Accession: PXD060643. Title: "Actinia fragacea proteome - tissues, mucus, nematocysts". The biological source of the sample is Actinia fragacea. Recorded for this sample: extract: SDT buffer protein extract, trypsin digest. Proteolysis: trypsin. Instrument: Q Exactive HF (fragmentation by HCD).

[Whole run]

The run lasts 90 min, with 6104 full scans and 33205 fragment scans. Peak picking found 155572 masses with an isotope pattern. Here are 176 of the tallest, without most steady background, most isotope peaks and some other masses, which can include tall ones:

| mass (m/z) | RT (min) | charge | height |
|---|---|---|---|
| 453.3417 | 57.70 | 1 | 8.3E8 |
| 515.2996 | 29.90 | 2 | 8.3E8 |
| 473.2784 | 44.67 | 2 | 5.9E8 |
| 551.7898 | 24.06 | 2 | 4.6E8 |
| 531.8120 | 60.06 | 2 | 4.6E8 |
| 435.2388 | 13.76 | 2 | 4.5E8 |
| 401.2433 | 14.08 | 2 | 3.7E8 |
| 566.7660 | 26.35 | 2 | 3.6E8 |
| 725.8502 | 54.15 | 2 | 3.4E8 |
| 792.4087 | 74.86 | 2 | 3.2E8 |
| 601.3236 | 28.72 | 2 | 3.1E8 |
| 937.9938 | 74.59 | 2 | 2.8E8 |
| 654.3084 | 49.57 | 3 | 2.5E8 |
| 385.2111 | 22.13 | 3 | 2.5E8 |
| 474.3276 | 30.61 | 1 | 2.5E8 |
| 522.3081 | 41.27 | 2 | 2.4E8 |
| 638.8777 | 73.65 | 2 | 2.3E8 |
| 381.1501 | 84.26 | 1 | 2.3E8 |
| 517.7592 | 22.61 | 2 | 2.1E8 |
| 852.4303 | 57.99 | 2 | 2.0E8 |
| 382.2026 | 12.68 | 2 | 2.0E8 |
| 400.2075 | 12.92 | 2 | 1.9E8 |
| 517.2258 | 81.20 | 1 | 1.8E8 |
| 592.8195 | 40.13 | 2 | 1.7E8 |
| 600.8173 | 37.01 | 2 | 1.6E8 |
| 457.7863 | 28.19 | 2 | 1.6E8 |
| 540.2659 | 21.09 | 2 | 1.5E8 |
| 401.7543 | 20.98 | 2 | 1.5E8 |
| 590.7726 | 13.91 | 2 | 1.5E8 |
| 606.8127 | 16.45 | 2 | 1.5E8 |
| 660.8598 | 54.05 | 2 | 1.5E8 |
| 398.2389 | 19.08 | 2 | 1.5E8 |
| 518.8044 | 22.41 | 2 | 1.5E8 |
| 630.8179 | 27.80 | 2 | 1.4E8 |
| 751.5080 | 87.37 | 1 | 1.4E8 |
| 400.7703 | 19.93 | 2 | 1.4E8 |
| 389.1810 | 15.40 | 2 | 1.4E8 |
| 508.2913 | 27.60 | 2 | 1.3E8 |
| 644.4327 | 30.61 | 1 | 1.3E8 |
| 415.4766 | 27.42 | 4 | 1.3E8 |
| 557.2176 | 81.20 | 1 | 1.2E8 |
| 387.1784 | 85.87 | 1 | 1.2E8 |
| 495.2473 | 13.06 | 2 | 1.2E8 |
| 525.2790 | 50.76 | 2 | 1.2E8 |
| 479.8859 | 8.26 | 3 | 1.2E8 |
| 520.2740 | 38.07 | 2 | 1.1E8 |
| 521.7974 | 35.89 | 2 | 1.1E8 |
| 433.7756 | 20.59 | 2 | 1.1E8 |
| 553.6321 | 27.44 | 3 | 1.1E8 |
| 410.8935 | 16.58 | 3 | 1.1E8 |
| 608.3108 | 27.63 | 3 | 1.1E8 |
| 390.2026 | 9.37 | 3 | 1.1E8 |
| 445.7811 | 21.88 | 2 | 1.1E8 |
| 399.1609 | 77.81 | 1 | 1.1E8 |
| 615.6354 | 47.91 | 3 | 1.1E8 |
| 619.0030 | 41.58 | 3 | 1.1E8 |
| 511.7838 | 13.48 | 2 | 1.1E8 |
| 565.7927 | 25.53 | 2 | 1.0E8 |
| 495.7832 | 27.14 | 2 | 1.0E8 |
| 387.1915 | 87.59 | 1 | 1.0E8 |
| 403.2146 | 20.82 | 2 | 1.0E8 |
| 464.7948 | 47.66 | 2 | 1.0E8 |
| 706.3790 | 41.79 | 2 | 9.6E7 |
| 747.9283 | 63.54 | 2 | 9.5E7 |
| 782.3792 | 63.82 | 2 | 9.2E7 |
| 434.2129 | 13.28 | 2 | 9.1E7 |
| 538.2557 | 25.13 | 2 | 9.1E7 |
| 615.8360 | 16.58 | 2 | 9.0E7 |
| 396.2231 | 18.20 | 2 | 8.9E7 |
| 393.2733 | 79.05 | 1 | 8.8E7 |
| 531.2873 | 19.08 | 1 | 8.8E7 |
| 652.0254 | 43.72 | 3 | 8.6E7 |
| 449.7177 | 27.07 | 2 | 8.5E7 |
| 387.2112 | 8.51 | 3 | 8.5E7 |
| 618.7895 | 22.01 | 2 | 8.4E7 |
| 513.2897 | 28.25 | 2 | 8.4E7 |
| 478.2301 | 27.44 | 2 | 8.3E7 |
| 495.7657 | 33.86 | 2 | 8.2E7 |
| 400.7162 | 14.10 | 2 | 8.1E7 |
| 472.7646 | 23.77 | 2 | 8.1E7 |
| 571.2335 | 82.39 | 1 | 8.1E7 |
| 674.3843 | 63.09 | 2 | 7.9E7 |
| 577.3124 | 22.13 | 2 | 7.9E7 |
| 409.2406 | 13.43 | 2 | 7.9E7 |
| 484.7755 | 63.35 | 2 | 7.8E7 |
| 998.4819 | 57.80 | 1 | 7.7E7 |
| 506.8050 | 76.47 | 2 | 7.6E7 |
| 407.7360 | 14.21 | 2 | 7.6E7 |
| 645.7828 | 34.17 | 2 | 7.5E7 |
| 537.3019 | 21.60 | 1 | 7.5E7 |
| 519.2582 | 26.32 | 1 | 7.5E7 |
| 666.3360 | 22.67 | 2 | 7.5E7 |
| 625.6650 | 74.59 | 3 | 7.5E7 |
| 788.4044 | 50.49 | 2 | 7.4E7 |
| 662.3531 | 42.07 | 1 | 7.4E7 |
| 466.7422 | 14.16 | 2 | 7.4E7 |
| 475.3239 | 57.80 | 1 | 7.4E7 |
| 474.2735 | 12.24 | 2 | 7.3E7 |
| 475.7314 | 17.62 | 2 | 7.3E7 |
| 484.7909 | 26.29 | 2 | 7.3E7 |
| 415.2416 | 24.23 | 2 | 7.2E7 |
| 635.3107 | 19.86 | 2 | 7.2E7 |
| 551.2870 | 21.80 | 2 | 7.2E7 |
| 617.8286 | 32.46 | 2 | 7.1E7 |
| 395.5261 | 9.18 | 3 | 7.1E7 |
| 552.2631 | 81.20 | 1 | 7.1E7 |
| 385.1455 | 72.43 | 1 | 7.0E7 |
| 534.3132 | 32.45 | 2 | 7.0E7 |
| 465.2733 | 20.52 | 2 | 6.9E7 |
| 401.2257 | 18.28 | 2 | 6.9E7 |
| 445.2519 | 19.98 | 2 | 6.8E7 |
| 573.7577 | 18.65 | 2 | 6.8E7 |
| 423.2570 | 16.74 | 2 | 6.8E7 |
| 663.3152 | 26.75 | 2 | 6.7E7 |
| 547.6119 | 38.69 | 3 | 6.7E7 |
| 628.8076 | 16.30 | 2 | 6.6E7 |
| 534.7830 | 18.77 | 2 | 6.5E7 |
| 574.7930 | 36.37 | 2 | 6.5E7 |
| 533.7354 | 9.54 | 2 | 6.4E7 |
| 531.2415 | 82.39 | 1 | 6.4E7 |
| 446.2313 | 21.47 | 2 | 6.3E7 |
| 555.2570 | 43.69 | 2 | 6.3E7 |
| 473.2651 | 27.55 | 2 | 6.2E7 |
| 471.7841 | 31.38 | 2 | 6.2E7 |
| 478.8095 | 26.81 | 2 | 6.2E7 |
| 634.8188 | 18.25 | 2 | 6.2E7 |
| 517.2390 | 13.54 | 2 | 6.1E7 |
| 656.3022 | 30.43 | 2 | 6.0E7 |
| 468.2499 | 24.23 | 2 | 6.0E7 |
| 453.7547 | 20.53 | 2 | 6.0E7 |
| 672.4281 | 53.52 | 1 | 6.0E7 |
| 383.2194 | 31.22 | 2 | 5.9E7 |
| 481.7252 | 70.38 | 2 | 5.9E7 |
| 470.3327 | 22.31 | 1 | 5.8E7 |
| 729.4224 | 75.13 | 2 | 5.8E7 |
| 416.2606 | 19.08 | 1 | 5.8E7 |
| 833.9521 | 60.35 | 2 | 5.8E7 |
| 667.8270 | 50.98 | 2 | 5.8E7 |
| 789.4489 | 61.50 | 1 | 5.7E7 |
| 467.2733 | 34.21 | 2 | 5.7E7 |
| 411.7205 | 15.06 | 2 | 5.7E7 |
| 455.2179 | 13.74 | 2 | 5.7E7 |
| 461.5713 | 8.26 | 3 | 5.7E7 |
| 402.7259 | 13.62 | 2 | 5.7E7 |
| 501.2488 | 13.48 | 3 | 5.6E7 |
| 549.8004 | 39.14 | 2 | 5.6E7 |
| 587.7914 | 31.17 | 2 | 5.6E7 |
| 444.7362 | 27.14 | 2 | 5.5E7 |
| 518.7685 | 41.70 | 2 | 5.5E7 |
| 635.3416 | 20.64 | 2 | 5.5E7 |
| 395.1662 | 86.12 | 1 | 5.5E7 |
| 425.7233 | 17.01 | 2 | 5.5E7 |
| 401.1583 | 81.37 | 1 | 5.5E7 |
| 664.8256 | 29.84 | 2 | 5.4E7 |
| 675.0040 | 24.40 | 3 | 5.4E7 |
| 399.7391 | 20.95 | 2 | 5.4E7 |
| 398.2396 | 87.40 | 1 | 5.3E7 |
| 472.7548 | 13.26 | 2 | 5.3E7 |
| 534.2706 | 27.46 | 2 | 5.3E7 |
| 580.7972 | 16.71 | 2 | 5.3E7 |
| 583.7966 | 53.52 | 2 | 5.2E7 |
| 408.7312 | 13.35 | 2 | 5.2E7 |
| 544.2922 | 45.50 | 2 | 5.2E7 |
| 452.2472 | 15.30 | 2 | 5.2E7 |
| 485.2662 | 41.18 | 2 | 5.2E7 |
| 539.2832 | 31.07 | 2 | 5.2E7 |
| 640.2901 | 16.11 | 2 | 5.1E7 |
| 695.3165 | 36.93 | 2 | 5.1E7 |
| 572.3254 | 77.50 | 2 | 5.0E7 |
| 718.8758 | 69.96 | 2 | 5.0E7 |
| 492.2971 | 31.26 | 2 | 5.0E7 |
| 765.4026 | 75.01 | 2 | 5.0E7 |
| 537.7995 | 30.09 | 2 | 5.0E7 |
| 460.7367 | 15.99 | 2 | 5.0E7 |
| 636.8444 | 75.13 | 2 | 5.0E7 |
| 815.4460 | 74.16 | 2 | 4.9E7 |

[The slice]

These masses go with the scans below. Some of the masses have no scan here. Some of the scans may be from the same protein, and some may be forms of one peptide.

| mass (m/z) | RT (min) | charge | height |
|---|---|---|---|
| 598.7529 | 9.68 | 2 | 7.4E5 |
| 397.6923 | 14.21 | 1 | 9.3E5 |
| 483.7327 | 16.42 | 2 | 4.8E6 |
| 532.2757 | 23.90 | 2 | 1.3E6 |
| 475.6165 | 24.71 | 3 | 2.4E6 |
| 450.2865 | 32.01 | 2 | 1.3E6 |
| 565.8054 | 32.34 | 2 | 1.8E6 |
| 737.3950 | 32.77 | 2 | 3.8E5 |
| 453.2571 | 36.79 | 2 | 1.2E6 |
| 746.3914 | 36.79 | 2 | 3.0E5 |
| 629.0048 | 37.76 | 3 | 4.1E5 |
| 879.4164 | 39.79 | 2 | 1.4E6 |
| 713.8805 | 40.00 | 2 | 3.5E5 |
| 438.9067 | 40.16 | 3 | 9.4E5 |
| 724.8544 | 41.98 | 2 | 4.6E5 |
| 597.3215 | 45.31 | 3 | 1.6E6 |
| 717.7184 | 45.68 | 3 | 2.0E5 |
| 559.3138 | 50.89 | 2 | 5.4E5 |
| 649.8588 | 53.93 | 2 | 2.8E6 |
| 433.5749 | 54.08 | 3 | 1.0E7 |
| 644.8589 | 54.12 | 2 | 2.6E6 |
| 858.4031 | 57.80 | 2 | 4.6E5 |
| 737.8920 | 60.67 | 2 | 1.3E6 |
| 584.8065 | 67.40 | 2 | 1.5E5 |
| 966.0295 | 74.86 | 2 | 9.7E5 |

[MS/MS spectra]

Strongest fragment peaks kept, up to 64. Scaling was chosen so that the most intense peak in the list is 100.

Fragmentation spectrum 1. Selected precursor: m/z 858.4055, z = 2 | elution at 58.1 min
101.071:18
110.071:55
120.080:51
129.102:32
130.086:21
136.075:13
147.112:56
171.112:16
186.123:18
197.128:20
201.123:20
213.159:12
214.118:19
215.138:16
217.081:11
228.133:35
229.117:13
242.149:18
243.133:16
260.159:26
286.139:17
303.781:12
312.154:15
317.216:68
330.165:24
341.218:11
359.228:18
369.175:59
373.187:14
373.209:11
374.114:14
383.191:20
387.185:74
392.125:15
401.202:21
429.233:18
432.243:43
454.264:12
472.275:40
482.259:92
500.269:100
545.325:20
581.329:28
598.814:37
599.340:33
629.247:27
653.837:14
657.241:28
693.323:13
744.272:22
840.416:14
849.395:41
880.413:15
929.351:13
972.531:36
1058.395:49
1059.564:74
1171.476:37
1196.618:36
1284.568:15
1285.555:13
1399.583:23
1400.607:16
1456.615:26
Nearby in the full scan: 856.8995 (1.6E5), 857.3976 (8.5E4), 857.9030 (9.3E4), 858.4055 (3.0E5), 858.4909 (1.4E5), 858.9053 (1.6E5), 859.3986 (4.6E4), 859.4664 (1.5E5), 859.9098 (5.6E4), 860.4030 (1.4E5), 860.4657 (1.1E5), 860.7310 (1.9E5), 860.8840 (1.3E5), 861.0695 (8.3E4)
Top hit: C[Pyro-carbamidomethyl]TFQHSGQELIDGLK (prob. 0.70)
Source protein: Piwi-like protein 1 (LOC116294737, A0A6P8HSQ4, Actinia tenebrosa), if the peptide is right
Peak assignments: 147.11 (y1 +K) | 317.22 (y3 +GL) | 432.24 (y4 +D) | 545.33 (y5 +I) | 972.53 (y9) | 1059.56 (y10 +S) | 1196.62 (y11 +H) | 598.81 (y11^2+) | 392.13 (b3 +C[Pyro-carbamidomethyl]TF) | 657.24 (b5 +QH) | 744.27 (b6 +S) | 929.35 (b8 +GQ) | 1058.40 (b9 +E) | 1171.48 (b10 +L) | 1284.57 (b11 +I) | 1399.58 (b12 +D) | 1456.62 (b13 +G) | 129.10 (y1-H2O) | 130.09 (y1-NH3) | 653.84 (y12-H2O^2+) | 374.11 (b3-H2O) | 629.25 (a5) | 849.40 (p-H2O^2+) | 171.11 (GL internal) | 201.12 (ID-CO internal) | 215.14 (EL-CO internal) | 229.12 (ID internal) | 243.13 (EL internal) | 286.14 (IDG internal) | 101.07 (immonium Q) | 110.07 (immonium H) | 120.08 (immonium F)

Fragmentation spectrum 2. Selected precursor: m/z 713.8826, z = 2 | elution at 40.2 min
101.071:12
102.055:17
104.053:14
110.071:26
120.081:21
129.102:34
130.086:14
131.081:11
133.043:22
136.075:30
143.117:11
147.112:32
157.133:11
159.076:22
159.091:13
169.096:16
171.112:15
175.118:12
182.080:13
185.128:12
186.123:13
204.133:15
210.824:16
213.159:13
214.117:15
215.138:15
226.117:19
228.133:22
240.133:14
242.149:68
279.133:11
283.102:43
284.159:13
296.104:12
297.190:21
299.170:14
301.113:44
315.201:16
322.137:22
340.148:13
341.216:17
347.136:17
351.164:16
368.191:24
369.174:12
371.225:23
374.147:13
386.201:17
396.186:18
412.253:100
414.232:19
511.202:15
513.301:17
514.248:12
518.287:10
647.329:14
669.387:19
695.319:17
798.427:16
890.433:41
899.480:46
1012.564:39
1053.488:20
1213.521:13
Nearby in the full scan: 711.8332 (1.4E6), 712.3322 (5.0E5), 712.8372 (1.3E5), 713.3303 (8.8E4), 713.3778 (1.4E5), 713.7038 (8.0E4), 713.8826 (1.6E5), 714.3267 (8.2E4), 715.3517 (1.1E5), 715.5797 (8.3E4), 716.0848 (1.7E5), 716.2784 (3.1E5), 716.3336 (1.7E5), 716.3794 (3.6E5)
Top hit: EGNILTEGVTPPAK as its M+1 isotope (prob. 0.99)
Source protein: Dihydropyrimidine dehydrogenase [NADP(+)] (LOC116293513, A0A6P8HKB1, Actinia tenebrosa)
Peak assignments: 147.11 (y1 +K) | 315.20 (y3 +PA) | 412.25 (y4 +P) | 513.30 (y5 +T) | 669.39 (y7 +GV) | 798.43 (y8 +E) | 899.48 (y9 +T) | 1012.56 (y10 +L) | 301.11 (b3 +EGN) | 129.10 (y1-H2O) | 130.09 (y1-NH3) | 297.19 (y3-H2O) | 283.10 (b3-H2O) | 396.19 (b4-H2O) | 102.06 (a1) | 159.08 (a2) | 341.22 (NIL internal)

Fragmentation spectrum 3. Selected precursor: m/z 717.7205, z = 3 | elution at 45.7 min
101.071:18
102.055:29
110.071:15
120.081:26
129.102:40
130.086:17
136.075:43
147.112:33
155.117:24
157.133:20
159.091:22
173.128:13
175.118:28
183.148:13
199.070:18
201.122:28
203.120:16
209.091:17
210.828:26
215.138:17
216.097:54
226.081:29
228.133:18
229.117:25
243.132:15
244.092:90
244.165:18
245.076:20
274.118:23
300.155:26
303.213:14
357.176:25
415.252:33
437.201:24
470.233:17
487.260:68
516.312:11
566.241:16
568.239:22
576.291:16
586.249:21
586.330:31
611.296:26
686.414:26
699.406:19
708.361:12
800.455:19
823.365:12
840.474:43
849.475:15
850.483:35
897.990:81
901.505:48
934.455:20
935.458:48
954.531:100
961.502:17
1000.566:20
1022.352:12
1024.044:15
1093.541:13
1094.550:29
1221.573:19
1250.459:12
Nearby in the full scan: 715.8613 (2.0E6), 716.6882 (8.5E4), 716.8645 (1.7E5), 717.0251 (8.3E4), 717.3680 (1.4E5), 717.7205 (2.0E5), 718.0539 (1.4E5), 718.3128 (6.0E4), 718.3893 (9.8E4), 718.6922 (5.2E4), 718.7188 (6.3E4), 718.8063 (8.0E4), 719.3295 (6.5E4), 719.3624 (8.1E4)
Top hit: NELDANRPQIVTTIVPTNR (prob. 0.99)
Source protein: Piwi-like protein 1 (LOC116294737, A0A6P8HSQ4, Actinia tenebrosa)
Peak assignments: 175.12 (y1 +R) | 487.26 (y4 +PTN) | 586.33 (y5 +V) | 699.41 (y6 +I) | 800.46 (y7 +T) | 901.51 (y8 +T) | 1000.57 (y9 +V) | 840.47 (y15^2+) | 897.99 (y16^2+ +D) | 954.53 (y17^2+ +L) | 244.09 (b2 +NE) | 357.18 (b3 +L) | 576.29 (b10^2+) | 470.23 (y4-NH3) | 226.08 (b2-H2O) | 216.10 (a2) | 173.13 (VT-CO internal) | 201.12 (VT internal) | 215.14 (TI internal) | 229.12 (LD internal) | 243.13 (EL internal) | 300.16 (LDA internal) | 415.25 (IVTT internal) | 101.07 (immonium Q) | 102.06 (immonium E)

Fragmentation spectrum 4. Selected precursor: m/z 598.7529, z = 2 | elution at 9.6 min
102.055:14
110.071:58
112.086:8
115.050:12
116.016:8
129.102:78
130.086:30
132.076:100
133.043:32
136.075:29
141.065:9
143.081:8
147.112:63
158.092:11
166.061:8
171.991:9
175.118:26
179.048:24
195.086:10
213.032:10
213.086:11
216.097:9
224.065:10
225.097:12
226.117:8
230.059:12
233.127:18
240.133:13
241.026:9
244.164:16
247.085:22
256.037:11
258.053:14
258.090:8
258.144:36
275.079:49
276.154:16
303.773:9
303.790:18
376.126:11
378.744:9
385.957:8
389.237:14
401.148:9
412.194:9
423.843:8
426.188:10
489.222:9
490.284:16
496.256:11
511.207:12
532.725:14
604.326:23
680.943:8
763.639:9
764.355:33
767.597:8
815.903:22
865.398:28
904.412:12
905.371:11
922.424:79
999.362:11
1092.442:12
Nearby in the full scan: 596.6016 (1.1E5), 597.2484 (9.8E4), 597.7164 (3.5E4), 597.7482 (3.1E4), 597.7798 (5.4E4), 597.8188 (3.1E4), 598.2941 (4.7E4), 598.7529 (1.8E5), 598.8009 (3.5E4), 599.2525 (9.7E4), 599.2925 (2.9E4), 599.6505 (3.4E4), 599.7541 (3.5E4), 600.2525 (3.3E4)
Top hit: NC[Carbamidomethyl]GTC[Carbamidomethyl]NTLEK (prob. 0.99)
Source protein: Dihydropyrimidine dehydrogenase [NADP(+)] (LOC116293513, A0A6P8HKB1, Actinia tenebrosa)
Peak assignments: 147.11 (y1 +K) | 276.15 (y2 +E) | 389.24 (y3 +L) | 490.28 (y4 +T) | 604.33 (y5 +N) | 764.36 (y6 +C[Carbamidomethyl]) | 865.40 (y7 +T) | 922.42 (y8 +G) | 275.08 (b2 +NC[Carbamidomethyl]) | 129.10 (y1-H2O) | 130.09 (y1-NH3) | 258.14 (y2-H2O) | 904.41 (y8-H2O) | 532.73 (y9-H2O^2+) | 258.05 (b2-NH3) | 247.09 (a2) | 376.13 (TC[Carbamidomethyl]N internal) | 102.06 (immonium E) | 133.04 (immonium C(cam))

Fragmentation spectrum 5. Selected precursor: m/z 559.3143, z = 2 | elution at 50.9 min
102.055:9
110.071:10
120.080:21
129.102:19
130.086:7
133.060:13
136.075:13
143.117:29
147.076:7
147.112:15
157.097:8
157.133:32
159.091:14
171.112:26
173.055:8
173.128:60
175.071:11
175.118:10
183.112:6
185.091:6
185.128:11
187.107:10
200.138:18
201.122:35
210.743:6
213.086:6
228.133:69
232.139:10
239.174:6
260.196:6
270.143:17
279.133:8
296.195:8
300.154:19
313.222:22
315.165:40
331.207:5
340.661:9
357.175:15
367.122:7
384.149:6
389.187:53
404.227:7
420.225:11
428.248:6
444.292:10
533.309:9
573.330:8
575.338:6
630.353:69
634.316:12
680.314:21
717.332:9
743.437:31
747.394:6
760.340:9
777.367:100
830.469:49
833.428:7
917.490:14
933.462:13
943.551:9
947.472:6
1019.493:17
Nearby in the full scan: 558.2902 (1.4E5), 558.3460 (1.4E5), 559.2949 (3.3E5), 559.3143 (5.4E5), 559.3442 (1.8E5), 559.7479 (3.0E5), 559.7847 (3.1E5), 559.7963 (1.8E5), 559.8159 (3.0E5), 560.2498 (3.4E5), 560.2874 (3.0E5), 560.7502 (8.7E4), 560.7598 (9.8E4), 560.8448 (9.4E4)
Top hit: SSLSLGELVGR (prob. 0.99)
Source protein: NIF3-like protein 1 (LOC116290633, A0A6P8HLQ2, Actinia tenebrosa)
Peak assignments: 175.12 (y1 +R) | 232.14 (y2 +G) | 331.21 (y3 +V) | 444.29 (y4 +L) | 573.33 (y5 +E) | 630.35 (y6 +G) | 743.44 (y7 +L) | 830.47 (y8 +S) | 943.55 (y9 +L) | 175.07 (b2 +SS) | 270.14 (b3-H2O) | 357.18 (b4-H2O) | 147.08 (a2) | 300.15 (LGE internal) | 102.06 (immonium E)

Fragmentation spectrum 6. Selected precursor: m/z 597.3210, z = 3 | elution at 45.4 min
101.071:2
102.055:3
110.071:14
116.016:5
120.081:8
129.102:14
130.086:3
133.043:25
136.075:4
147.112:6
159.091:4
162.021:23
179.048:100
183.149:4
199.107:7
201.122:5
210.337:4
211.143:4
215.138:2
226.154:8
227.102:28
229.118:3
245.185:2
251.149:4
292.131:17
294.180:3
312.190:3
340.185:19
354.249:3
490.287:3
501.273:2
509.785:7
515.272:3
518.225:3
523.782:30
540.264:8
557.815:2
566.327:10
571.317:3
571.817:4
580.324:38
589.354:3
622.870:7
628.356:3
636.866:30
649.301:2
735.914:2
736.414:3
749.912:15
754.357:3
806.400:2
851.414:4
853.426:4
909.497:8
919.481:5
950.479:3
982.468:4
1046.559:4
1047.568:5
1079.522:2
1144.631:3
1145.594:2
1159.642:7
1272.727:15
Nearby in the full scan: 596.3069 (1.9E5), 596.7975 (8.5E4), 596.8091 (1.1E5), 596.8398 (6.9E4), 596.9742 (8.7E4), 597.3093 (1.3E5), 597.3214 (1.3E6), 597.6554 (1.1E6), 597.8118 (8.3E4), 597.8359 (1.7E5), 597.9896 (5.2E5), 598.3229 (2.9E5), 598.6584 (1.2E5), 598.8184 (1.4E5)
Top hit: KPKPDETIHLLPELC[Carbamidomethyl] (prob. 0.99)
Source protein: Piwi-like protein 1 (LOC116294737, A0A6P8HSQ4, Actinia tenebrosa)
Peak assignments: 179.05 (y1 +C[Carbamidomethyl]) | 292.13 (y2 +L) | 518.23 (y4 +PE) | 226.15 (b2 +KP) | 354.25 (b3 +K) | 566.33 (b5 +PD) | 909.50 (b8 +ETI) | 1046.56 (b9 +H) | 523.78 (b9^2+) | 1159.64 (b10 +L) | 580.32 (b10^2+) | 1272.73 (b11 +L) | 636.87 (b11^2+) | 749.91 (b13^2+ +PE) | 515.27 (b9-NH3^2+) | 571.32 (b10-H2O^2+) | 571.82 (b10-NH3^2+) | 628.36 (b11-NH3^2+) | 183.15 (LP-CO internal) | 199.11 (PE-CO internal) | 211.14 (LP internal) | 215.14 (TI internal) | 227.10 (PE internal) | 251.15 (IH internal) | 340.19 (LPE internal) | 102.06 (immonium E) | 110.07 (immonium H) | 133.04 (immonium C(cam)) | 1047.57 (b9 13C)

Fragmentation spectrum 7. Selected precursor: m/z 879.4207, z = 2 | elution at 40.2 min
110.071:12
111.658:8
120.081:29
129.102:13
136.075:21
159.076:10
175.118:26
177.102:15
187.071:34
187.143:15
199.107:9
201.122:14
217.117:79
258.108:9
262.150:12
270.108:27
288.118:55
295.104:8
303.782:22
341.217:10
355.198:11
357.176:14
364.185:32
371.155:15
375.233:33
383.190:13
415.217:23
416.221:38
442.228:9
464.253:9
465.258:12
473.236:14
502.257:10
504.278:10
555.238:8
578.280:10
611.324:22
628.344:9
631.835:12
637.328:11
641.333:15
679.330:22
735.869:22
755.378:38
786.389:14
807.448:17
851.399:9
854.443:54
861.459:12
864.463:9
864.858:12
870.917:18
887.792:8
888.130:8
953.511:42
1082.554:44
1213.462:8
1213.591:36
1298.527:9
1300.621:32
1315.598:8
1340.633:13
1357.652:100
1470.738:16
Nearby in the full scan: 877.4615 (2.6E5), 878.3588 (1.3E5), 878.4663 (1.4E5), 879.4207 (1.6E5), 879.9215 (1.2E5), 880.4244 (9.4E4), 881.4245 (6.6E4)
Top hit: GETLGSMEVVNHELSR (prob. 0.90)
Source protein: Protein DEK-like (LOC116304107, A0A6P8ITV5, Actinia tenebrosa)
Peak assignments: 175.12 (y1 +R) | 262.15 (y2 +S) | 375.23 (y3 +L) | 504.28 (y4 +E) | 641.33 (y5 +H) | 755.38 (y6 +N) | 854.44 (y7 +V) | 953.51 (y8 +V) | 1082.55 (y9 +E) | 1213.59 (y10 +M) | 1300.62 (y11 +S) | 1357.65 (y12 +G) | 679.33 (y12^2+) | 1470.74 (y13 +L) | 735.87 (y13^2+) | 786.39 (y14^2+ +T) | 187.07 (b2 +GE) | 288.12 (b3 +T) | 1340.63 (y12-NH3) | 270.11 (b3-H2O) | 383.19 (b4-H2O) | 159.08 (a2) | 870.92 (p-NH3^2+) | 201.12 (LS internal) | 442.23 (EVVN internal) | 110.07 (immonium H)

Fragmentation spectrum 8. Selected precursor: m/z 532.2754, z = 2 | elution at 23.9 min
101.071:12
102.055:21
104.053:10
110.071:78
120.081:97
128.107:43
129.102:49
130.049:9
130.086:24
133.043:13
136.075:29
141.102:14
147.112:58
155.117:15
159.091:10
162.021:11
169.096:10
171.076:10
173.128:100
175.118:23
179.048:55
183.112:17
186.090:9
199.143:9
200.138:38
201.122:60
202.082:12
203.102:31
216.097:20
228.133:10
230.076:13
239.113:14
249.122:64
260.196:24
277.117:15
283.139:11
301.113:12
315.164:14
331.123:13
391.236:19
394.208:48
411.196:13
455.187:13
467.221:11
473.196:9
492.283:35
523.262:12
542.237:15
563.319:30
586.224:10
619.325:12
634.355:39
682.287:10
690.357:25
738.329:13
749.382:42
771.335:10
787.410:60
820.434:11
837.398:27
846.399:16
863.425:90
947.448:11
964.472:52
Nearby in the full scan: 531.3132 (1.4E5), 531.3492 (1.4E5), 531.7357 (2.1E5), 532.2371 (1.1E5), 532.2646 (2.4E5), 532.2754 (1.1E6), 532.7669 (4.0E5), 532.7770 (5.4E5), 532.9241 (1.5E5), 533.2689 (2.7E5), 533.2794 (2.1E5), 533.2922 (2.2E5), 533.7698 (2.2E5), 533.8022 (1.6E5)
Top hit: VTNDAATMLK (prob. 0.99)
Source protein: T-complex protein 1 subunit theta (LOC116290694, A0A6P8HB09, Actinia tenebrosa)
Peak assignments: 147.11 (y1 +K) | 260.20 (y2 +L) | 391.24 (y3 +M) | 492.28 (y4 +T) | 563.32 (y5 +A) | 634.36 (y6 +A) | 749.38 (y7 +D) | 863.43 (y8 +N) | 964.47 (y9 +T) | 201.12 (b2 +VT) | 315.16 (b3 +N) | 129.10 (y1-H2O) | 130.09 (y1-NH3) | 846.40 (y8-NH3) | 947.45 (y9-NH3) | 183.11 (b2-H2O) | 173.13 (a2) | 301.11 (NDA internal) | 331.12 (TND internal) | 104.05 (immonium M)

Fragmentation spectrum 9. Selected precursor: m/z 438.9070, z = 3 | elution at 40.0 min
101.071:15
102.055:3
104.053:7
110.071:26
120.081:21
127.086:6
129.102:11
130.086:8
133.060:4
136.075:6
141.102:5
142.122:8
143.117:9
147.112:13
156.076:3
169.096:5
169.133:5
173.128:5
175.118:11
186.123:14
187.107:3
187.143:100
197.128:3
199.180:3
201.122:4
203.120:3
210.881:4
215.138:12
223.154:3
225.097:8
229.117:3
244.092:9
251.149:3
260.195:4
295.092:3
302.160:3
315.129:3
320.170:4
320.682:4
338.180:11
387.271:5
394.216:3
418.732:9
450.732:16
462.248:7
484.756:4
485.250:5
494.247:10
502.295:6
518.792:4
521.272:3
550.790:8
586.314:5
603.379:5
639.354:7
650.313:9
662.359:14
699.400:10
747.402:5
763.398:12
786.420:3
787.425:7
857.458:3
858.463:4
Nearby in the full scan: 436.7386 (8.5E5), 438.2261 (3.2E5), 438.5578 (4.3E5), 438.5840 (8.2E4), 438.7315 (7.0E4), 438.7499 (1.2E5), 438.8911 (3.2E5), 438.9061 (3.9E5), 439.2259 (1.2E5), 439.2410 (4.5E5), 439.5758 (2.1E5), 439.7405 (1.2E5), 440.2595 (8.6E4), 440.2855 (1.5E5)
Top hit: TILSHIENM[Oxidation]IK (prob. 0.99)
Source protein: Large ribosomal subunit protein uL6 (LOC116300284, A0A6P8IC26, Actinia tenebrosa)
Peak assignments: 147.11 (y1 +K) | 260.20 (y2 +I) | 521.27 (y4 +NM[Oxidation]) | 650.31 (y5 +E) | 763.40 (y6 +I) | 450.73 (y7^2+ +H) | 494.25 (y8^2+ +S) | 550.79 (y9^2+ +L) | 215.14 (b2 +TI) | 129.10 (y1-H2O) | 130.09 (y1-NH3) | 586.31 (y5-CH4SO) | 699.40 (y6-CH4SO) | 418.73 (y7-CH4SO^2+) | 462.25 (y8-CH4SO^2+) | 518.79 (y9-CH4SO^2+) | 197.13 (b2-H2O) | 187.14 (a2) | 173.13 (LS-CO internal) | 201.12 (LS internal) | 223.15 (HI-CO internal) | 225.10 (SH internal) | 244.09 (EN internal) | 251.15 (HI internal) | 320.17 (LSH-H2O internal) | 338.18 (LSH internal) | 102.06 (immonium E) | 104.05 (immonium M) | 110.07 (immonium H)

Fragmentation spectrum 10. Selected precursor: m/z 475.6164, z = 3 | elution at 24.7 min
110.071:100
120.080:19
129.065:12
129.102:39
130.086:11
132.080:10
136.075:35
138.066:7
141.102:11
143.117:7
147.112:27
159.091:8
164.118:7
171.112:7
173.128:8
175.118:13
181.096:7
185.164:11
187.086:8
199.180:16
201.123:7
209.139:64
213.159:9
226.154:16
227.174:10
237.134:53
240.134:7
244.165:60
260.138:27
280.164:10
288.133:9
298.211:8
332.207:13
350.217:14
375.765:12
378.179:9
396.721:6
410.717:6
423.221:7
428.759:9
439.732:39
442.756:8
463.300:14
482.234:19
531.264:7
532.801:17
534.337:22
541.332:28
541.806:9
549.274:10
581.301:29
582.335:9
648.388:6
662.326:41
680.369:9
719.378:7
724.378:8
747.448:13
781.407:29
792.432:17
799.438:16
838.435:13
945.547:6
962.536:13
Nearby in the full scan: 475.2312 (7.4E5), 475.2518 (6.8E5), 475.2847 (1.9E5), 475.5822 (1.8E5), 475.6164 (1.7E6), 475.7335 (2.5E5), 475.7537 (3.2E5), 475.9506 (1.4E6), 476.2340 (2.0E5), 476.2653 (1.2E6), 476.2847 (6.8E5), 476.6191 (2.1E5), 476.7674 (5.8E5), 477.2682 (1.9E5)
Top hit: ADLIKHNLVVFR (prob. 0.25); alternatively RRVGVTDSLVPPK as its M+1 isotope (prob. 0.10)
Another sequence also explains some of the peaks.
Source protein: Intraflagellar transport protein 56-like (LOC116291216, A0A6P8HNM0, Actinia tenebrosa), if the peptide is right
Peak assignments (best match): 175.12 (y1 +R) | 747.45 (y6) | 442.76 (y7^2+ +H) | 541.33 (b5) | 792.43 (b7 +HN) | 396.72 (b7^2+) | 110.07 (immonium H) | 120.08 (immonium F)

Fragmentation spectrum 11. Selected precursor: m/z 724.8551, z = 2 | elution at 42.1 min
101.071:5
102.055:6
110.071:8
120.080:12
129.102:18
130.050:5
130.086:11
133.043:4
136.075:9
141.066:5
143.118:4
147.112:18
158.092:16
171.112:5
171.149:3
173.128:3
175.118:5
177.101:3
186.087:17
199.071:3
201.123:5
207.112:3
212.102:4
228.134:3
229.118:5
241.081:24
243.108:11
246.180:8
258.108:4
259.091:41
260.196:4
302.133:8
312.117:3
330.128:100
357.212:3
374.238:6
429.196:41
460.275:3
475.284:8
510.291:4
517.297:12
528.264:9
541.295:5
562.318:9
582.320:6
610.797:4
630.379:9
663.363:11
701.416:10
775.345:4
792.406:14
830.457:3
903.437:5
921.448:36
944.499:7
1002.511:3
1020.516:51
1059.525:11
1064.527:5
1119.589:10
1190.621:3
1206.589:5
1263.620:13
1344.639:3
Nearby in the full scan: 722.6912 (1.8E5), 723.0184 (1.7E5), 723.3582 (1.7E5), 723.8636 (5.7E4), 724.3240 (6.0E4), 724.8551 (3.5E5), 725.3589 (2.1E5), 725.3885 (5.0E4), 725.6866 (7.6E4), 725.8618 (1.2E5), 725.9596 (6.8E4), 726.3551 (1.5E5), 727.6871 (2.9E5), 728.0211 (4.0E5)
Top hit: NAGFDNEALGAEIK (prob. 0.99)
Source protein: T-complex protein 1 subunit theta (LOC116290694, A0A6P8HB09, Actinia tenebrosa)
Peak assignments: 147.11 (y1 +K) | 260.20 (y2 +I) | 460.28 (y4 +AE) | 517.30 (y5 +G) | 630.38 (y6 +L) | 701.42 (y7 +A) | 830.46 (y8 +E) | 944.50 (y9 +N) | 1059.53 (y10 +D) | 1206.59 (y11 +F) | 1263.62 (y12 +G) | 186.09 (b2 +NA) | 243.11 (b3 +G) | 129.10 (y1-H2O) | 130.09 (y1-NH3) | 158.09 (a2) | 258.11 (GAE internal) | 102.06 (immonium E) | 120.08 (immonium F)

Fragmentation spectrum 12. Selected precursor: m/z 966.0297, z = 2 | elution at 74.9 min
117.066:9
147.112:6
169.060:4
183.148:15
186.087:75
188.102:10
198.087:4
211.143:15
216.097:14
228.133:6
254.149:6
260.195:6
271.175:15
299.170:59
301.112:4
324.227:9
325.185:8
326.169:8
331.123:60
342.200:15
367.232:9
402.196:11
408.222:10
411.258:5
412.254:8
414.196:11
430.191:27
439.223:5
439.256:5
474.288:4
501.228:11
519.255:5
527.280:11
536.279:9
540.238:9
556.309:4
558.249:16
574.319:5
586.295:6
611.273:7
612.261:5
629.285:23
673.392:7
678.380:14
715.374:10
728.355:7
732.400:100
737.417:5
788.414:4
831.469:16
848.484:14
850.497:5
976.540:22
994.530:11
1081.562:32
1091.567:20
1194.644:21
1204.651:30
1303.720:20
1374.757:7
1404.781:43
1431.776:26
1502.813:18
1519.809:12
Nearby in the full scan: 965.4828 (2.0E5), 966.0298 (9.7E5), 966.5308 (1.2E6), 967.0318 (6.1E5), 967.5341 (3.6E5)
Top hit: ANILDPIISYVPVQNFK (prob. 0.99)
Source protein: Dynein axonemal intermediate chain 4 (LOC116303703, A0A6P8IQF8, Actinia tenebrosa)
Peak assignments: 147.11 (y1 +K) | 408.22 (y3 +NF) | 536.28 (y4 +Q) | 732.40 (y6 +PV) | 831.47 (y7 +V) | 994.53 (y8 +Y) | 1081.56 (y9 +S) | 1194.64 (y10 +I) | 1404.78 (y12 +PI) | 1519.81 (y13 +D) | 186.09 (b2 +AN) | 299.17 (b3 +I) | 412.25 (b4 +L) | 527.28 (b5 +D) | 737.42 (b7 +PI) | 850.50 (b8 +I) | 519.26 (y4-NH3) | 715.37 (y6-NH3) | 169.06 (b2-NH3) | 271.18 (a3) | 183.15 (PI-CO internal) | 211.14 (PI internal) | 228.13 (NI internal) | 324.23 (PII internal) | 325.19 (PVQ internal) | 326.17 (LDP internal) | 342.20 (ILD internal) | 411.26 (PIIS internal) | 439.26 (ILDP internal) | 574.32 (PIISY internal) | 586.30 (PVQNF internal) | 673.39 (PIISYV internal)

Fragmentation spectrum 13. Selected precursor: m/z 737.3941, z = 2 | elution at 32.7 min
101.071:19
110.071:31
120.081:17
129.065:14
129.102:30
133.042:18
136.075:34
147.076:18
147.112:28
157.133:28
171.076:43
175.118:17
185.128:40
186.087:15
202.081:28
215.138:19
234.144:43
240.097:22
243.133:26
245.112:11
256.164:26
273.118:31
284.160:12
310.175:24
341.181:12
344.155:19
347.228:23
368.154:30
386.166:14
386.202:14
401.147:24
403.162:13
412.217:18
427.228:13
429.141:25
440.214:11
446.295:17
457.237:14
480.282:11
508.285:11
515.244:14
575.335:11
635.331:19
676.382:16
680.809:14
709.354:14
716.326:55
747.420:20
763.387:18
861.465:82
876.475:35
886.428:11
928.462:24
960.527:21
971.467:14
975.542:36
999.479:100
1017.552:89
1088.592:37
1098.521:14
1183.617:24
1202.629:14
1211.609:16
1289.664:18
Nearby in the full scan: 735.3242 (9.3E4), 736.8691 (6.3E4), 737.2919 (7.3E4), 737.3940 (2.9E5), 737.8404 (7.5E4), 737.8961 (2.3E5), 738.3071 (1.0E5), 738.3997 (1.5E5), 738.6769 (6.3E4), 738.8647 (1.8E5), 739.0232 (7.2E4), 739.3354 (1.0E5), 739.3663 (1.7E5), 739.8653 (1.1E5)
Top hit: LASNAGVNATEVISK (prob. 0.99)
Source protein: T-complex protein 1 subunit theta (LOC116290694, A0A6P8HB09, Actinia tenebrosa)
Peak assignments: 147.11 (y1 +K) | 234.14 (y2 +S) | 347.23 (y3 +I) | 446.30 (y4 +V) | 575.34 (y5 +E) | 676.38 (y6 +T) | 747.42 (y7 +A) | 861.47 (y8 +N) | 960.53 (y9 +V) | 1017.55 (y10 +G) | 1088.59 (y11 +A) | 1202.63 (y12 +N) | 1289.66 (y13 +S) | 185.13 (b2 +LA) | 386.20 (b4 +SN) | 457.24 (b5 +A) | 129.10 (y1-H2O) | 440.21 (b5-NH3) | 709.35 (b8-H2O) | 157.13 (a2) | 273.12 (ASN internal) | 344.16 (ASNA internal)

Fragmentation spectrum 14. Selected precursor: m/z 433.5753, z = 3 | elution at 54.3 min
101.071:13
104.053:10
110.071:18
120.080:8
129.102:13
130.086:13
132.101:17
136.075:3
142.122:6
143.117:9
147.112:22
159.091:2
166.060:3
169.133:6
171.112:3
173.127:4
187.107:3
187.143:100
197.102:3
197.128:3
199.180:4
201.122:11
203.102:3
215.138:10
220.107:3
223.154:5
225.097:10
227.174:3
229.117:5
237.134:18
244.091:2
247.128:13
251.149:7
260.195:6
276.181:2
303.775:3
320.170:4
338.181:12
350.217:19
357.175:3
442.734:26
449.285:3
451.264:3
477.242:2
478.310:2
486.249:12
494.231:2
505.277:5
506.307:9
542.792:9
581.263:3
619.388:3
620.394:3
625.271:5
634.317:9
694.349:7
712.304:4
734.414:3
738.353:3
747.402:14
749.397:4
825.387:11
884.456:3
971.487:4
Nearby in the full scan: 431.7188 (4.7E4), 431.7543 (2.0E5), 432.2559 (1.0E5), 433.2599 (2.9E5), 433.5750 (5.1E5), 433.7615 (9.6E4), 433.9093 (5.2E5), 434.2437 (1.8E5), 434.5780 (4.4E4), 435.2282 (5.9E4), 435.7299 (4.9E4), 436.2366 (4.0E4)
Relative to scan 9, this peptide measures about 16.00 Da lighter. Shared peaks include scan 9's b2, y1 and y2. Shifted by that mass, divided by the ion's charge: that scan's y4 to 505.28, y5 to 634.32, y6 to 747.40, y7^2+ to 442.73, y8^2+ to 486.25.
Top hit: TILSHIENMIK (prob. 0.99)
Source protein: Large ribosomal subunit protein uL6 (LOC116300284, A0A6P8IC26, Actinia tenebrosa)
Peak assignments: 147.11 (y1 +K) | 260.20 (y2 +I) | 505.28 (y4 +NM) | 634.32 (y5 +E) | 747.40 (y6 +I) | 884.46 (y7 +H) | 442.73 (y7^2+) | 971.49 (y8 +S) | 486.25 (y8^2+) | 542.79 (y9^2+ +L) | 215.14 (b2 +TI) | 129.10 (y1-H2O) | 130.09 (y1-NH3) | 477.24 (y8-H2O^2+) | 197.13 (b2-H2O) | 187.14 (a2) | 173.13 (LS-CO internal) | 197.10 (SH-CO internal) | 199.18 (IL-CO internal) | 201.12 (LS internal) | 223.15 (HI-CO internal) | 225.10 (SH internal) | 227.17 (IL internal) | 244.09 (EN internal) | 251.15 (HI internal) | 320.17 (LSH-H2O internal) | 338.18 (LSH internal) | 357.18 (IEN internal) | 451.26 (ILSH internal) | 494.23 (HIEN internal) | 104.05 (immonium M) | 110.07 (immonium H)

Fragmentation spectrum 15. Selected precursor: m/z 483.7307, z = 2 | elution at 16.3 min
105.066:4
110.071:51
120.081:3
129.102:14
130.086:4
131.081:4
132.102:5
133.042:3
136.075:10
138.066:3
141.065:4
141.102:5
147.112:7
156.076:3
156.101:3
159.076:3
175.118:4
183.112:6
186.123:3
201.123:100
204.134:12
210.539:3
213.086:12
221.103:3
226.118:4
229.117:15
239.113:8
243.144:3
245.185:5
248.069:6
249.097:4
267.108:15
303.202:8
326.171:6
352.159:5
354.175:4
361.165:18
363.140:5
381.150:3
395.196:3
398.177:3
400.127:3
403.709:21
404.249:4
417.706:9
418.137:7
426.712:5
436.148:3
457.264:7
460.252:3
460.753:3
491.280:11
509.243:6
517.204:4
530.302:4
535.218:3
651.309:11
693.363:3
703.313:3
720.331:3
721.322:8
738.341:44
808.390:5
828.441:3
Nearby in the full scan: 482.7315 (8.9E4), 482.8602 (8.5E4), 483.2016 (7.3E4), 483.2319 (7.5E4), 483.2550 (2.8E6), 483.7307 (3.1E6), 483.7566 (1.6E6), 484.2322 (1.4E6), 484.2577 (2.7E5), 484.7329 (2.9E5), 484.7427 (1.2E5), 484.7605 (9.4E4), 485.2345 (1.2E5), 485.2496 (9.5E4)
Top hit: DLSC[Carbamidomethyl]STVGK (prob. 0.99)
Source protein: T-complex protein 1 subunit theta (LOC116290694, A0A6P8HB09, Actinia tenebrosa)
Peak assignments: 147.11 (y1 +K) | 204.13 (y2 +G) | 303.20 (y3 +V) | 404.25 (y4 +T) | 491.28 (y5 +S) | 651.31 (y6 +C[Carbamidomethyl]) | 738.34 (y7 +S) | 229.12 (b2 +DL) | 129.10 (y1-H2O) | 130.09 (y1-NH3) | 186.12 (y2-H2O) | 720.33 (y7-H2O) | 721.32 (y7-NH3) | 361.17 (y7-NH3^2+) | 417.71 (y8-NH3^2+) | 201.12 (a2) | 248.07 (SC[Carbamidomethyl] internal) | 436.15 (SC[Carbamidomethyl]ST internal) | 133.04 (immonium C(cam))

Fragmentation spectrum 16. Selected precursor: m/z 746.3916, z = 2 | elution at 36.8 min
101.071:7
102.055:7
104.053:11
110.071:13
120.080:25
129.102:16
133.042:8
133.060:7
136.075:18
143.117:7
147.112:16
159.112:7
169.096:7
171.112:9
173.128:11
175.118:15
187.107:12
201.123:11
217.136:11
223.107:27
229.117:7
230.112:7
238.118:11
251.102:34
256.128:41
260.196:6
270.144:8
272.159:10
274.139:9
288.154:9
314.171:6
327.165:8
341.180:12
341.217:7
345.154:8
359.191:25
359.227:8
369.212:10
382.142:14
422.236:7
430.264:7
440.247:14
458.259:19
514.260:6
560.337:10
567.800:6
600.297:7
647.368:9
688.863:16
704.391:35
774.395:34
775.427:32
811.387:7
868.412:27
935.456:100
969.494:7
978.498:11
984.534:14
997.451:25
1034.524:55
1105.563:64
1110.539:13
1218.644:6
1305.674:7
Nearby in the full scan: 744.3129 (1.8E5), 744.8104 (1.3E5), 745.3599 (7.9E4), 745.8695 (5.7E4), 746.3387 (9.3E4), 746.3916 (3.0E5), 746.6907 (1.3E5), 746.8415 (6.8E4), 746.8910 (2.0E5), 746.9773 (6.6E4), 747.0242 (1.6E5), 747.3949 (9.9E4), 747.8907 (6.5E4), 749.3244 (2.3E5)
Top hit: VSSIAVC[Carbamidomethyl]AGSGGSVLK (prob. 0.99)
Source protein: NIF3-like protein 1 (LOC116290633, A0A6P8HLQ2, Actinia tenebrosa)
Peak assignments: 147.11 (y1 +K) | 260.20 (y2 +L) | 560.34 (y6) | 647.37 (y7 +S) | 704.39 (y8 +G) | 775.43 (y9 +A) | 935.46 (y10 +C[Carbamidomethyl]) | 1034.52 (y11 +V) | 1105.56 (y12 +A) | 1218.64 (y13 +I) | 1305.67 (y14 +S) | 187.11 (b2 +VS) | 274.14 (b3 +S) | 458.26 (b5 +IA) | 129.10 (y1-H2O) | 169.10 (b2-H2O) | 256.13 (b3-H2O) | 369.21 (b4-H2O) | 440.25 (b5-H2O) | 159.11 (a2) | 430.26 (a5) | 143.12 (AV-CO internal) | 171.11 (AV internal) | 173.13 (SI-CO internal) | 201.12 (SI internal) | 270.14 (SSI-H2O internal) | 272.16 (SIA internal) | 288.15 (SSI internal) | 359.19 (SSIA internal) | 133.04 (immonium C(cam))

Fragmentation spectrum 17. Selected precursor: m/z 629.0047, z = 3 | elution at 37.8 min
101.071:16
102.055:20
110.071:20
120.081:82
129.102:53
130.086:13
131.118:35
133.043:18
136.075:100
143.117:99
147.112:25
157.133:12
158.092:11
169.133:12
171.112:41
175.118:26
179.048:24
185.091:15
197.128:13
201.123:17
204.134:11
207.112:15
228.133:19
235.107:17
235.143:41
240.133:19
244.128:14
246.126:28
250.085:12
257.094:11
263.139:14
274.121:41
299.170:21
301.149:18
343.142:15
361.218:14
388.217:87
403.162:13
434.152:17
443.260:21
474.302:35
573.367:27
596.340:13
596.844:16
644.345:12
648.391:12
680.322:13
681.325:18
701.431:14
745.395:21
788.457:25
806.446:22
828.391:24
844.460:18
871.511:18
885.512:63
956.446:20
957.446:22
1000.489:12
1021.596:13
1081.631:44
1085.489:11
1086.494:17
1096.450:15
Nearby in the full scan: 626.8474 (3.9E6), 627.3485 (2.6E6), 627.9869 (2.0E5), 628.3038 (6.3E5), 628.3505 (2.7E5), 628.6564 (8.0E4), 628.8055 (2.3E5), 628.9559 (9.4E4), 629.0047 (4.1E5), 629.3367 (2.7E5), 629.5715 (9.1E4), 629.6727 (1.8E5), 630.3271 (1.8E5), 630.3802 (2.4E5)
Top hit: LC[Carbamidomethyl]C[Carbamidomethyl]LEKPVPSQVIVSR (prob. 0.99)
Source protein: Piwi-like protein 1 (LOC116294737, A0A6P8HSQ4, Actinia tenebrosa)
Peak assignments: 175.12 (y1 +R) | 361.22 (y3 +VS) | 474.30 (y4 +I) | 573.37 (y5 +V) | 701.43 (y6 +Q) | 788.46 (y7 +S) | 885.51 (y8 +P) | 443.26 (y8^2+) | 1081.63 (y10 +PV) | 806.45 (y14^2+) | 274.12 (b2 +LC[Carbamidomethyl]) | 434.15 (b3 +C[Carbamidomethyl]) | 1000.49 (b8) | 158.09 (y1-NH3) | 246.13 (a2) | 403.16 (C[Carbamidomethyl]LE internal) | 101.07 (immonium Q) | 102.06 (immonium E) | 133.04 (immonium C(cam))

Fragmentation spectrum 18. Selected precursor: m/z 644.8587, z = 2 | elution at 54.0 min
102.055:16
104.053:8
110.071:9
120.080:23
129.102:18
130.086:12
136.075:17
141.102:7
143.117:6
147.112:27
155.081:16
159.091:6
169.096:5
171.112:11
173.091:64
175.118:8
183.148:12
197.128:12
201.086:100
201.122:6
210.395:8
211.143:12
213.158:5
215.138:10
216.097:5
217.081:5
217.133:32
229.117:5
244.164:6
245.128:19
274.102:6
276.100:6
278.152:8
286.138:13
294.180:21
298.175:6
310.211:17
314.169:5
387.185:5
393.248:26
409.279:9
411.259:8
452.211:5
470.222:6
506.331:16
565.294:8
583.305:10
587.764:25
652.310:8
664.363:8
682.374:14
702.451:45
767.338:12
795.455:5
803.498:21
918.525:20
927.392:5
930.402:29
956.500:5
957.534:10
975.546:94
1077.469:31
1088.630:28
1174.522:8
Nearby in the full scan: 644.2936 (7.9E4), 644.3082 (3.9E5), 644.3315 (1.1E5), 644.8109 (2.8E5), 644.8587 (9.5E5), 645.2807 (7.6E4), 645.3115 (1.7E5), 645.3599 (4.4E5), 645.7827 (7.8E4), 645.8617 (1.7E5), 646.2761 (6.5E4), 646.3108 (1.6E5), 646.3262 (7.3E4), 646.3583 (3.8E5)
Top hit: AEIGDTPVIVFK (prob. 0.99)
Source protein: T-complex protein 1 subunit theta (LOC116290694, A0A6P8HB09, Actinia tenebrosa)
Peak assignments: 147.11 (y1 +K) | 294.18 (y2 +F) | 393.25 (y3 +V) | 506.33 (y4 +I) | 702.45 (y6 +PV) | 803.50 (y7 +T) | 918.53 (y8 +D) | 975.55 (y9 +G) | 1088.63 (y10 +I) | 201.09 (b2 +AE) | 314.17 (b3 +I) | 129.10 (y1-H2O) | 130.09 (y1-NH3) | 957.53 (y9-H2O) | 173.09 (a2) | 143.12 (IG-CO internal) | 171.11 (IG internal) | 197.13 (PV internal) | 213.16 (VI internal) | 217.08 (DT internal) | 274.10 (GDT internal) | 286.14 (IGD internal) | 298.18 (TPV internal) | 310.21 (PVI internal) | 387.19 (IGDT internal) | 409.28 (PVIV internal) | 411.26 (TPVI internal) | 102.06 (immonium E) | 120.08 (immonium F)

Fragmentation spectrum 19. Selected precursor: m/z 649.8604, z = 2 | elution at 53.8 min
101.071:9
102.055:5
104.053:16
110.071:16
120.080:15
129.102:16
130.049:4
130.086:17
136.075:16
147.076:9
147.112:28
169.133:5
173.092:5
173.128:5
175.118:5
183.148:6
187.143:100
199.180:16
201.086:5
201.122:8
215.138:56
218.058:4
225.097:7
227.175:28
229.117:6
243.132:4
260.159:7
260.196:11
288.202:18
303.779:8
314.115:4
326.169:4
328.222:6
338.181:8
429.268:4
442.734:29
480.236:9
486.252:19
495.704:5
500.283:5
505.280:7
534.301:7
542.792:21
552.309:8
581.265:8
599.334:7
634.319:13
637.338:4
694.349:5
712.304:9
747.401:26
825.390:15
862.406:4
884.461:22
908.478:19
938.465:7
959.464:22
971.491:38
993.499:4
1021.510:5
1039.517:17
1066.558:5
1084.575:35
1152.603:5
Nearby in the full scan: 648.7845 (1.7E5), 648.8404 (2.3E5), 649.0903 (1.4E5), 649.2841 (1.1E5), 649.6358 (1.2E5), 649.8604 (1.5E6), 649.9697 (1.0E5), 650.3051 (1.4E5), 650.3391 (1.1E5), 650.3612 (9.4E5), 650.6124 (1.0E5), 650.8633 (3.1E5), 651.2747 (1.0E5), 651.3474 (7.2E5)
Same neutral mass as scan 14, at another charge. Shared peaks include that scan's y4, y5, y6, y7, y7^2+, y8, y8^2+ and y9^2+.
Top hit: TILSHIENMIK (prob. 0.99)
Source protein: Large ribosomal subunit protein uL6 (LOC116300284, A0A6P8IC26, Actinia tenebrosa)
Peak assignments: 147.11 (y1 +K) | 260.20 (y2 +I) | 505.28 (y4 +NM) | 634.32 (y5 +E) | 747.40 (y6 +I) | 884.46 (y7 +H) | 442.73 (y7^2+) | 971.49 (y8 +S) | 486.25 (y8^2+) | 1084.58 (y9 +L) | 542.79 (y9^2+) | 599.33 (y10^2+ +I) | 215.14 (b2 +TI) | 328.22 (b3 +L) | 552.31 (b5 +SH) | 908.48 (b8 +IEN) | 1039.52 (b9 +M) | 1152.60 (b10 +I) | 129.10 (y1-H2O) | 130.09 (y1-NH3) | 1066.56 (y9-H2O) | 534.30 (b5-H2O) | 1021.51 (b9-H2O) | 187.14 (a2) | 173.13 (LS-CO internal) | 199.18 (IL-CO internal) | 201.12 (LS internal) | 225.10 (SH internal) | 227.18 (IL internal) | 243.13 (IE internal) | 338.18 (LSH internal) | 102.06 (immonium E) | 104.05 (immonium M) | 110.07 (immonium H)

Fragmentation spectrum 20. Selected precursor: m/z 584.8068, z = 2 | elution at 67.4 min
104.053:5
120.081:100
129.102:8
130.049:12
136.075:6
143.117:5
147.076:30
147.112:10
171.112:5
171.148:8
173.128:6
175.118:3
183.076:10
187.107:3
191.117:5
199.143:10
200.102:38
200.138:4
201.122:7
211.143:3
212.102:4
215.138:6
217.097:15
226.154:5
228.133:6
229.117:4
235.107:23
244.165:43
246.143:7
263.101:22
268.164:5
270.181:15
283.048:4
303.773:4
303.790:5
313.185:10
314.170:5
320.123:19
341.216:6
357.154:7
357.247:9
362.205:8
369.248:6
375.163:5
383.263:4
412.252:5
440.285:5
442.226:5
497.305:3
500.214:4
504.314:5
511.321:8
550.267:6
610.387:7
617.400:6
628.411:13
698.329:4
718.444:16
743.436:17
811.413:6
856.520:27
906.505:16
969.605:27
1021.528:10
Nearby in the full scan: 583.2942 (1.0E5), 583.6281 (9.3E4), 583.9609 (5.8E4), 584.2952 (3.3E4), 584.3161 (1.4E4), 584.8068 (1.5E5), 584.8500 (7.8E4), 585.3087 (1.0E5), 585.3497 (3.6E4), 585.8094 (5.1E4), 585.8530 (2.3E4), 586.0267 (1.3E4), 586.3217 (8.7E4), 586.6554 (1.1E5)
Top hit: FDGMTLFLPK (prob. 0.99)
Source protein: Piwi-like protein 1 (LOC116294737, A0A6P8HSQ4, Actinia tenebrosa)
Peak assignments: 147.11 (y1 +K) | 244.17 (y2 +P) | 357.25 (y3 +L) | 504.31 (y4 +F) | 617.40 (y5 +L) | 718.44 (y6 +T) | 906.51 (y8 +GM) | 1021.53 (y9 +D) | 263.10 (b2 +FD) | 320.12 (b3 +G) | 129.10 (y1-H2O) | 226.15 (y2-H2O) | 235.11 (a2) | 362.21 (TLF internal) | 104.05 (immonium M) | 120.08 (immonium F)

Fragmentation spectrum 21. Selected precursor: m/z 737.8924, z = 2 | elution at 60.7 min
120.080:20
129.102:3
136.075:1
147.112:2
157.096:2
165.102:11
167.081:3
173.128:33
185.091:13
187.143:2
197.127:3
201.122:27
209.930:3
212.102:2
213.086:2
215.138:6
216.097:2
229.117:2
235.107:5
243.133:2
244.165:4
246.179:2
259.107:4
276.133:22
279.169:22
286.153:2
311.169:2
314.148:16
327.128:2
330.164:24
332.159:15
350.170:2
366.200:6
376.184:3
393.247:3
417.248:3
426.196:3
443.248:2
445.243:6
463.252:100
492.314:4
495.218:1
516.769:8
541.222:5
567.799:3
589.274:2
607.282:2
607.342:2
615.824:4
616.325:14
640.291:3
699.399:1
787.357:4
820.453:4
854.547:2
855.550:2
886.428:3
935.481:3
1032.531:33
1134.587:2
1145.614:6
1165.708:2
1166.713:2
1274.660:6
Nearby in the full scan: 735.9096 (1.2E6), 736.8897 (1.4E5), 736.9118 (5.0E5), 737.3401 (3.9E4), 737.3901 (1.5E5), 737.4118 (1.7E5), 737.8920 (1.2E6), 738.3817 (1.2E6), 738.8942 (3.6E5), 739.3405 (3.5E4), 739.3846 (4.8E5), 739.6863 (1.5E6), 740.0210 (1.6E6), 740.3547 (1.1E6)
Top hit: TVELPDNVDVFVK (prob. 0.99)
Source protein: Large ribosomal subunit protein uL6 (LOC116300284, A0A6P8IC26, Actinia tenebrosa)
Peak assignments: 147.11 (y1 +K) | 246.18 (y2 +V) | 393.25 (y3 +F) | 492.31 (y4 +V) | 607.34 (y5 +D) | 820.45 (y7 +NV) | 935.48 (y8 +D) | 1032.53 (y9 +P) | 516.77 (y9^2+) | 1145.61 (y10 +L) | 1274.66 (y11 +E) | 201.12 (b2 +TV) | 330.16 (b3 +E) | 443.25 (b4 +L) | 129.10 (y1-H2O) | 173.13 (a2) | 327.13 (PDN internal) | 426.20 (PDNV internal) | 541.22 (PDNVD internal) | 640.29 (PDNVDV internal) | 120.08 (immonium F)

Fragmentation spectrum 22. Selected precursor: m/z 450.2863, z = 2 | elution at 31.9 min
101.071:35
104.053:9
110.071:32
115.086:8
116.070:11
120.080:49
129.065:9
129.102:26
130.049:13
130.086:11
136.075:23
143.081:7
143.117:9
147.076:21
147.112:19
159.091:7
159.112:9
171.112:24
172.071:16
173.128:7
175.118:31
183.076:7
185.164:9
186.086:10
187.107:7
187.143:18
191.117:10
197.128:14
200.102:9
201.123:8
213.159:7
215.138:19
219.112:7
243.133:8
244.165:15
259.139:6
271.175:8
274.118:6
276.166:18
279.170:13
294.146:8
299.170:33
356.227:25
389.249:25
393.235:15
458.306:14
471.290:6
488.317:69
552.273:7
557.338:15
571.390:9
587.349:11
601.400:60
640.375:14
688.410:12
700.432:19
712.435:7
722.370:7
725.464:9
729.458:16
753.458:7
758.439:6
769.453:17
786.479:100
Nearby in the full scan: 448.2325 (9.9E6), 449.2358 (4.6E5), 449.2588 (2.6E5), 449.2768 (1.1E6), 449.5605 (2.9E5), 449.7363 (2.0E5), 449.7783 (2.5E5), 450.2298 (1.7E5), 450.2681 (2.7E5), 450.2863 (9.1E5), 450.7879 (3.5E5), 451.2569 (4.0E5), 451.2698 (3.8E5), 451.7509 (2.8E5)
Top hit: IGQIVLTR (prob. 0.99)
Source protein: Piwi-like protein 1 (LOC116294737, A0A6P8HSQ4, Actinia tenebrosa)
Peak assignments: 175.12 (y1 +R) | 276.17 (y2 +T) | 389.25 (y3 +L) | 488.32 (y4 +V) | 601.40 (y5 +I) | 729.46 (y6 +Q) | 786.48 (y7 +G) | 171.11 (b2 +IG) | 299.17 (b3 +Q) | 259.14 (y2-NH3) | 471.29 (y4-NH3) | 712.44 (y6-NH3) | 356.23 (y6-H2O^2+) | 769.45 (y7-NH3) | 143.12 (a2) | 271.18 (a3) | 185.16 (IV-CO internal) | 186.09 (GQ internal) | 187.14 (LT-CO internal) | 197.13 (LT-H2O internal) | 213.16 (IV internal) | 215.14 (LT internal) | 101.07 (immonium Q)

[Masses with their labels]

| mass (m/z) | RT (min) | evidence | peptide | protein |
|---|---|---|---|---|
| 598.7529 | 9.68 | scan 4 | NC[Carbamidomethyl]GTC[Carbamidomethyl]NTLEK | Dihydropyrimidine dehydrogenase [NADP(+)] (A0A6P8HKB1) |
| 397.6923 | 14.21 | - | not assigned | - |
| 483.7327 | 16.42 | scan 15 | DLSC[Carbamidomethyl]STVGK | T-complex protein 1 subunit theta (A0A6P8HB09) |
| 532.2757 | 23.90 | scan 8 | VTNDAATMLK | T-complex protein 1 subunit theta (A0A6P8HB09) |
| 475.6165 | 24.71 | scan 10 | ADLIKHNLVVFR (only a guess) | Intraflagellar transport protein 56-like (A0A6P8HNM0), if the peptide is right |
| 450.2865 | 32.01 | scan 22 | IGQIVLTR | Piwi-like protein 1 (A0A6P8HSQ4) |
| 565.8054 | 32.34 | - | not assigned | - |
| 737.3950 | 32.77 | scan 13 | LASNAGVNATEVISK | T-complex protein 1 subunit theta (A0A6P8HB09) |
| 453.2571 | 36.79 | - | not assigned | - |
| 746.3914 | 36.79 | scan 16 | VSSIAVC[Carbamidomethyl]AGSGGSVLK | NIF3-like protein 1 (A0A6P8HLQ2) |
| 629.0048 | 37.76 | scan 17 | LC[Carbamidomethyl]C[Carbamidomethyl]LEKPVPSQVIVSR | Piwi-like protein 1 (A0A6P8HSQ4) |
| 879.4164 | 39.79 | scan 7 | GETLGSMEVVNHELSR | Protein DEK-like (A0A6P8ITV5) |
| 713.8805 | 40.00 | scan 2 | EGNILTEGVTPPAK as its M+1 isotope | Dihydropyrimidine dehydrogenase [NADP(+)] (A0A6P8HKB1) |
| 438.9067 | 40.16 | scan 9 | TILSHIENM[Oxidation]IK | Large ribosomal subunit protein uL6 (A0A6P8IC26) |
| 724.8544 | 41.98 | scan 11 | NAGFDNEALGAEIK | T-complex protein 1 subunit theta (A0A6P8HB09) |
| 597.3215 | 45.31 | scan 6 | KPKPDETIHLLPELC[Carbamidomethyl] | Piwi-like protein 1 (A0A6P8HSQ4) |
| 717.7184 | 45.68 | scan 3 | NELDANRPQIVTTIVPTNR | Piwi-like protein 1 (A0A6P8HSQ4) |
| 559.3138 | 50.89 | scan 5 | SSLSLGELVGR | NIF3-like protein 1 (A0A6P8HLQ2) |
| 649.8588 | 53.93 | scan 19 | TILSHIENMIK | Large ribosomal subunit protein uL6 (A0A6P8IC26) |
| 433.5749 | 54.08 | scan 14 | TILSHIENMIK | Large ribosomal subunit protein uL6 (A0A6P8IC26) |
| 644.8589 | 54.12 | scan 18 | AEIGDTPVIVFK | T-complex protein 1 subunit theta (A0A6P8HB09) |
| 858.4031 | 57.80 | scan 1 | C[Pyro-carbamidomethyl]TFQHSGQELIDGLK (uncertain) | Piwi-like protein 1 (A0A6P8HSQ4), if the peptide is right |
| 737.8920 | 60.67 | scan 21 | TVELPDNVDVFVK | Large ribosomal subunit protein uL6 (A0A6P8IC26) |
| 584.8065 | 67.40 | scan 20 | FDGMTLFLPK | Piwi-like protein 1 (A0A6P8HSQ4) |
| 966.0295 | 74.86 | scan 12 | ANILDPIISYVPVQNFK | Dynein axonemal intermediate chain 4 (A0A6P8IQF8) |

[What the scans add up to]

- Scans 2 and 4: 2 peptides of Dihydropyrimidine dehydrogenase [NADP(+)] (LOC116293513, A0A6P8HKB1, Actinia tenebrosa). These scans cover residues 46-55 and 895-908 of its 1026 residues.
- Scans 3, 6, 17, 20 and 22: 5 peptides of Piwi-like protein 1 (LOC116294737, A0A6P8HSQ4, Actinia tenebrosa). These scans cover residues 189-198, 334-341, 402-416, 577-595 and 605-620 of its 899 residues. Scan 1 may belong here too.
- Scans 5 and 16: 2 peptides of NIF3-like protein 1 (LOC116290633, A0A6P8HLQ2, Actinia tenebrosa). These scans cover residues 263-273 and 299-314 of its 384 residues.
- Scans 8, 11, 13, 15 and 18: 5 peptides of T-complex protein 1 subunit theta (LOC116290694, A0A6P8HB09, Actinia tenebrosa). These scans cover residues 64-73, 144-152, 352-363, 451-465 and 476-489 of its 543 residues.
- Scans 9, 14, 19 and 21: 2 peptides of Large ribosomal subunit protein uL6 (LOC116300284, A0A6P8IC26, Actinia tenebrosa). These scans cover residues 9-21 and 70-80 of its 189 residues.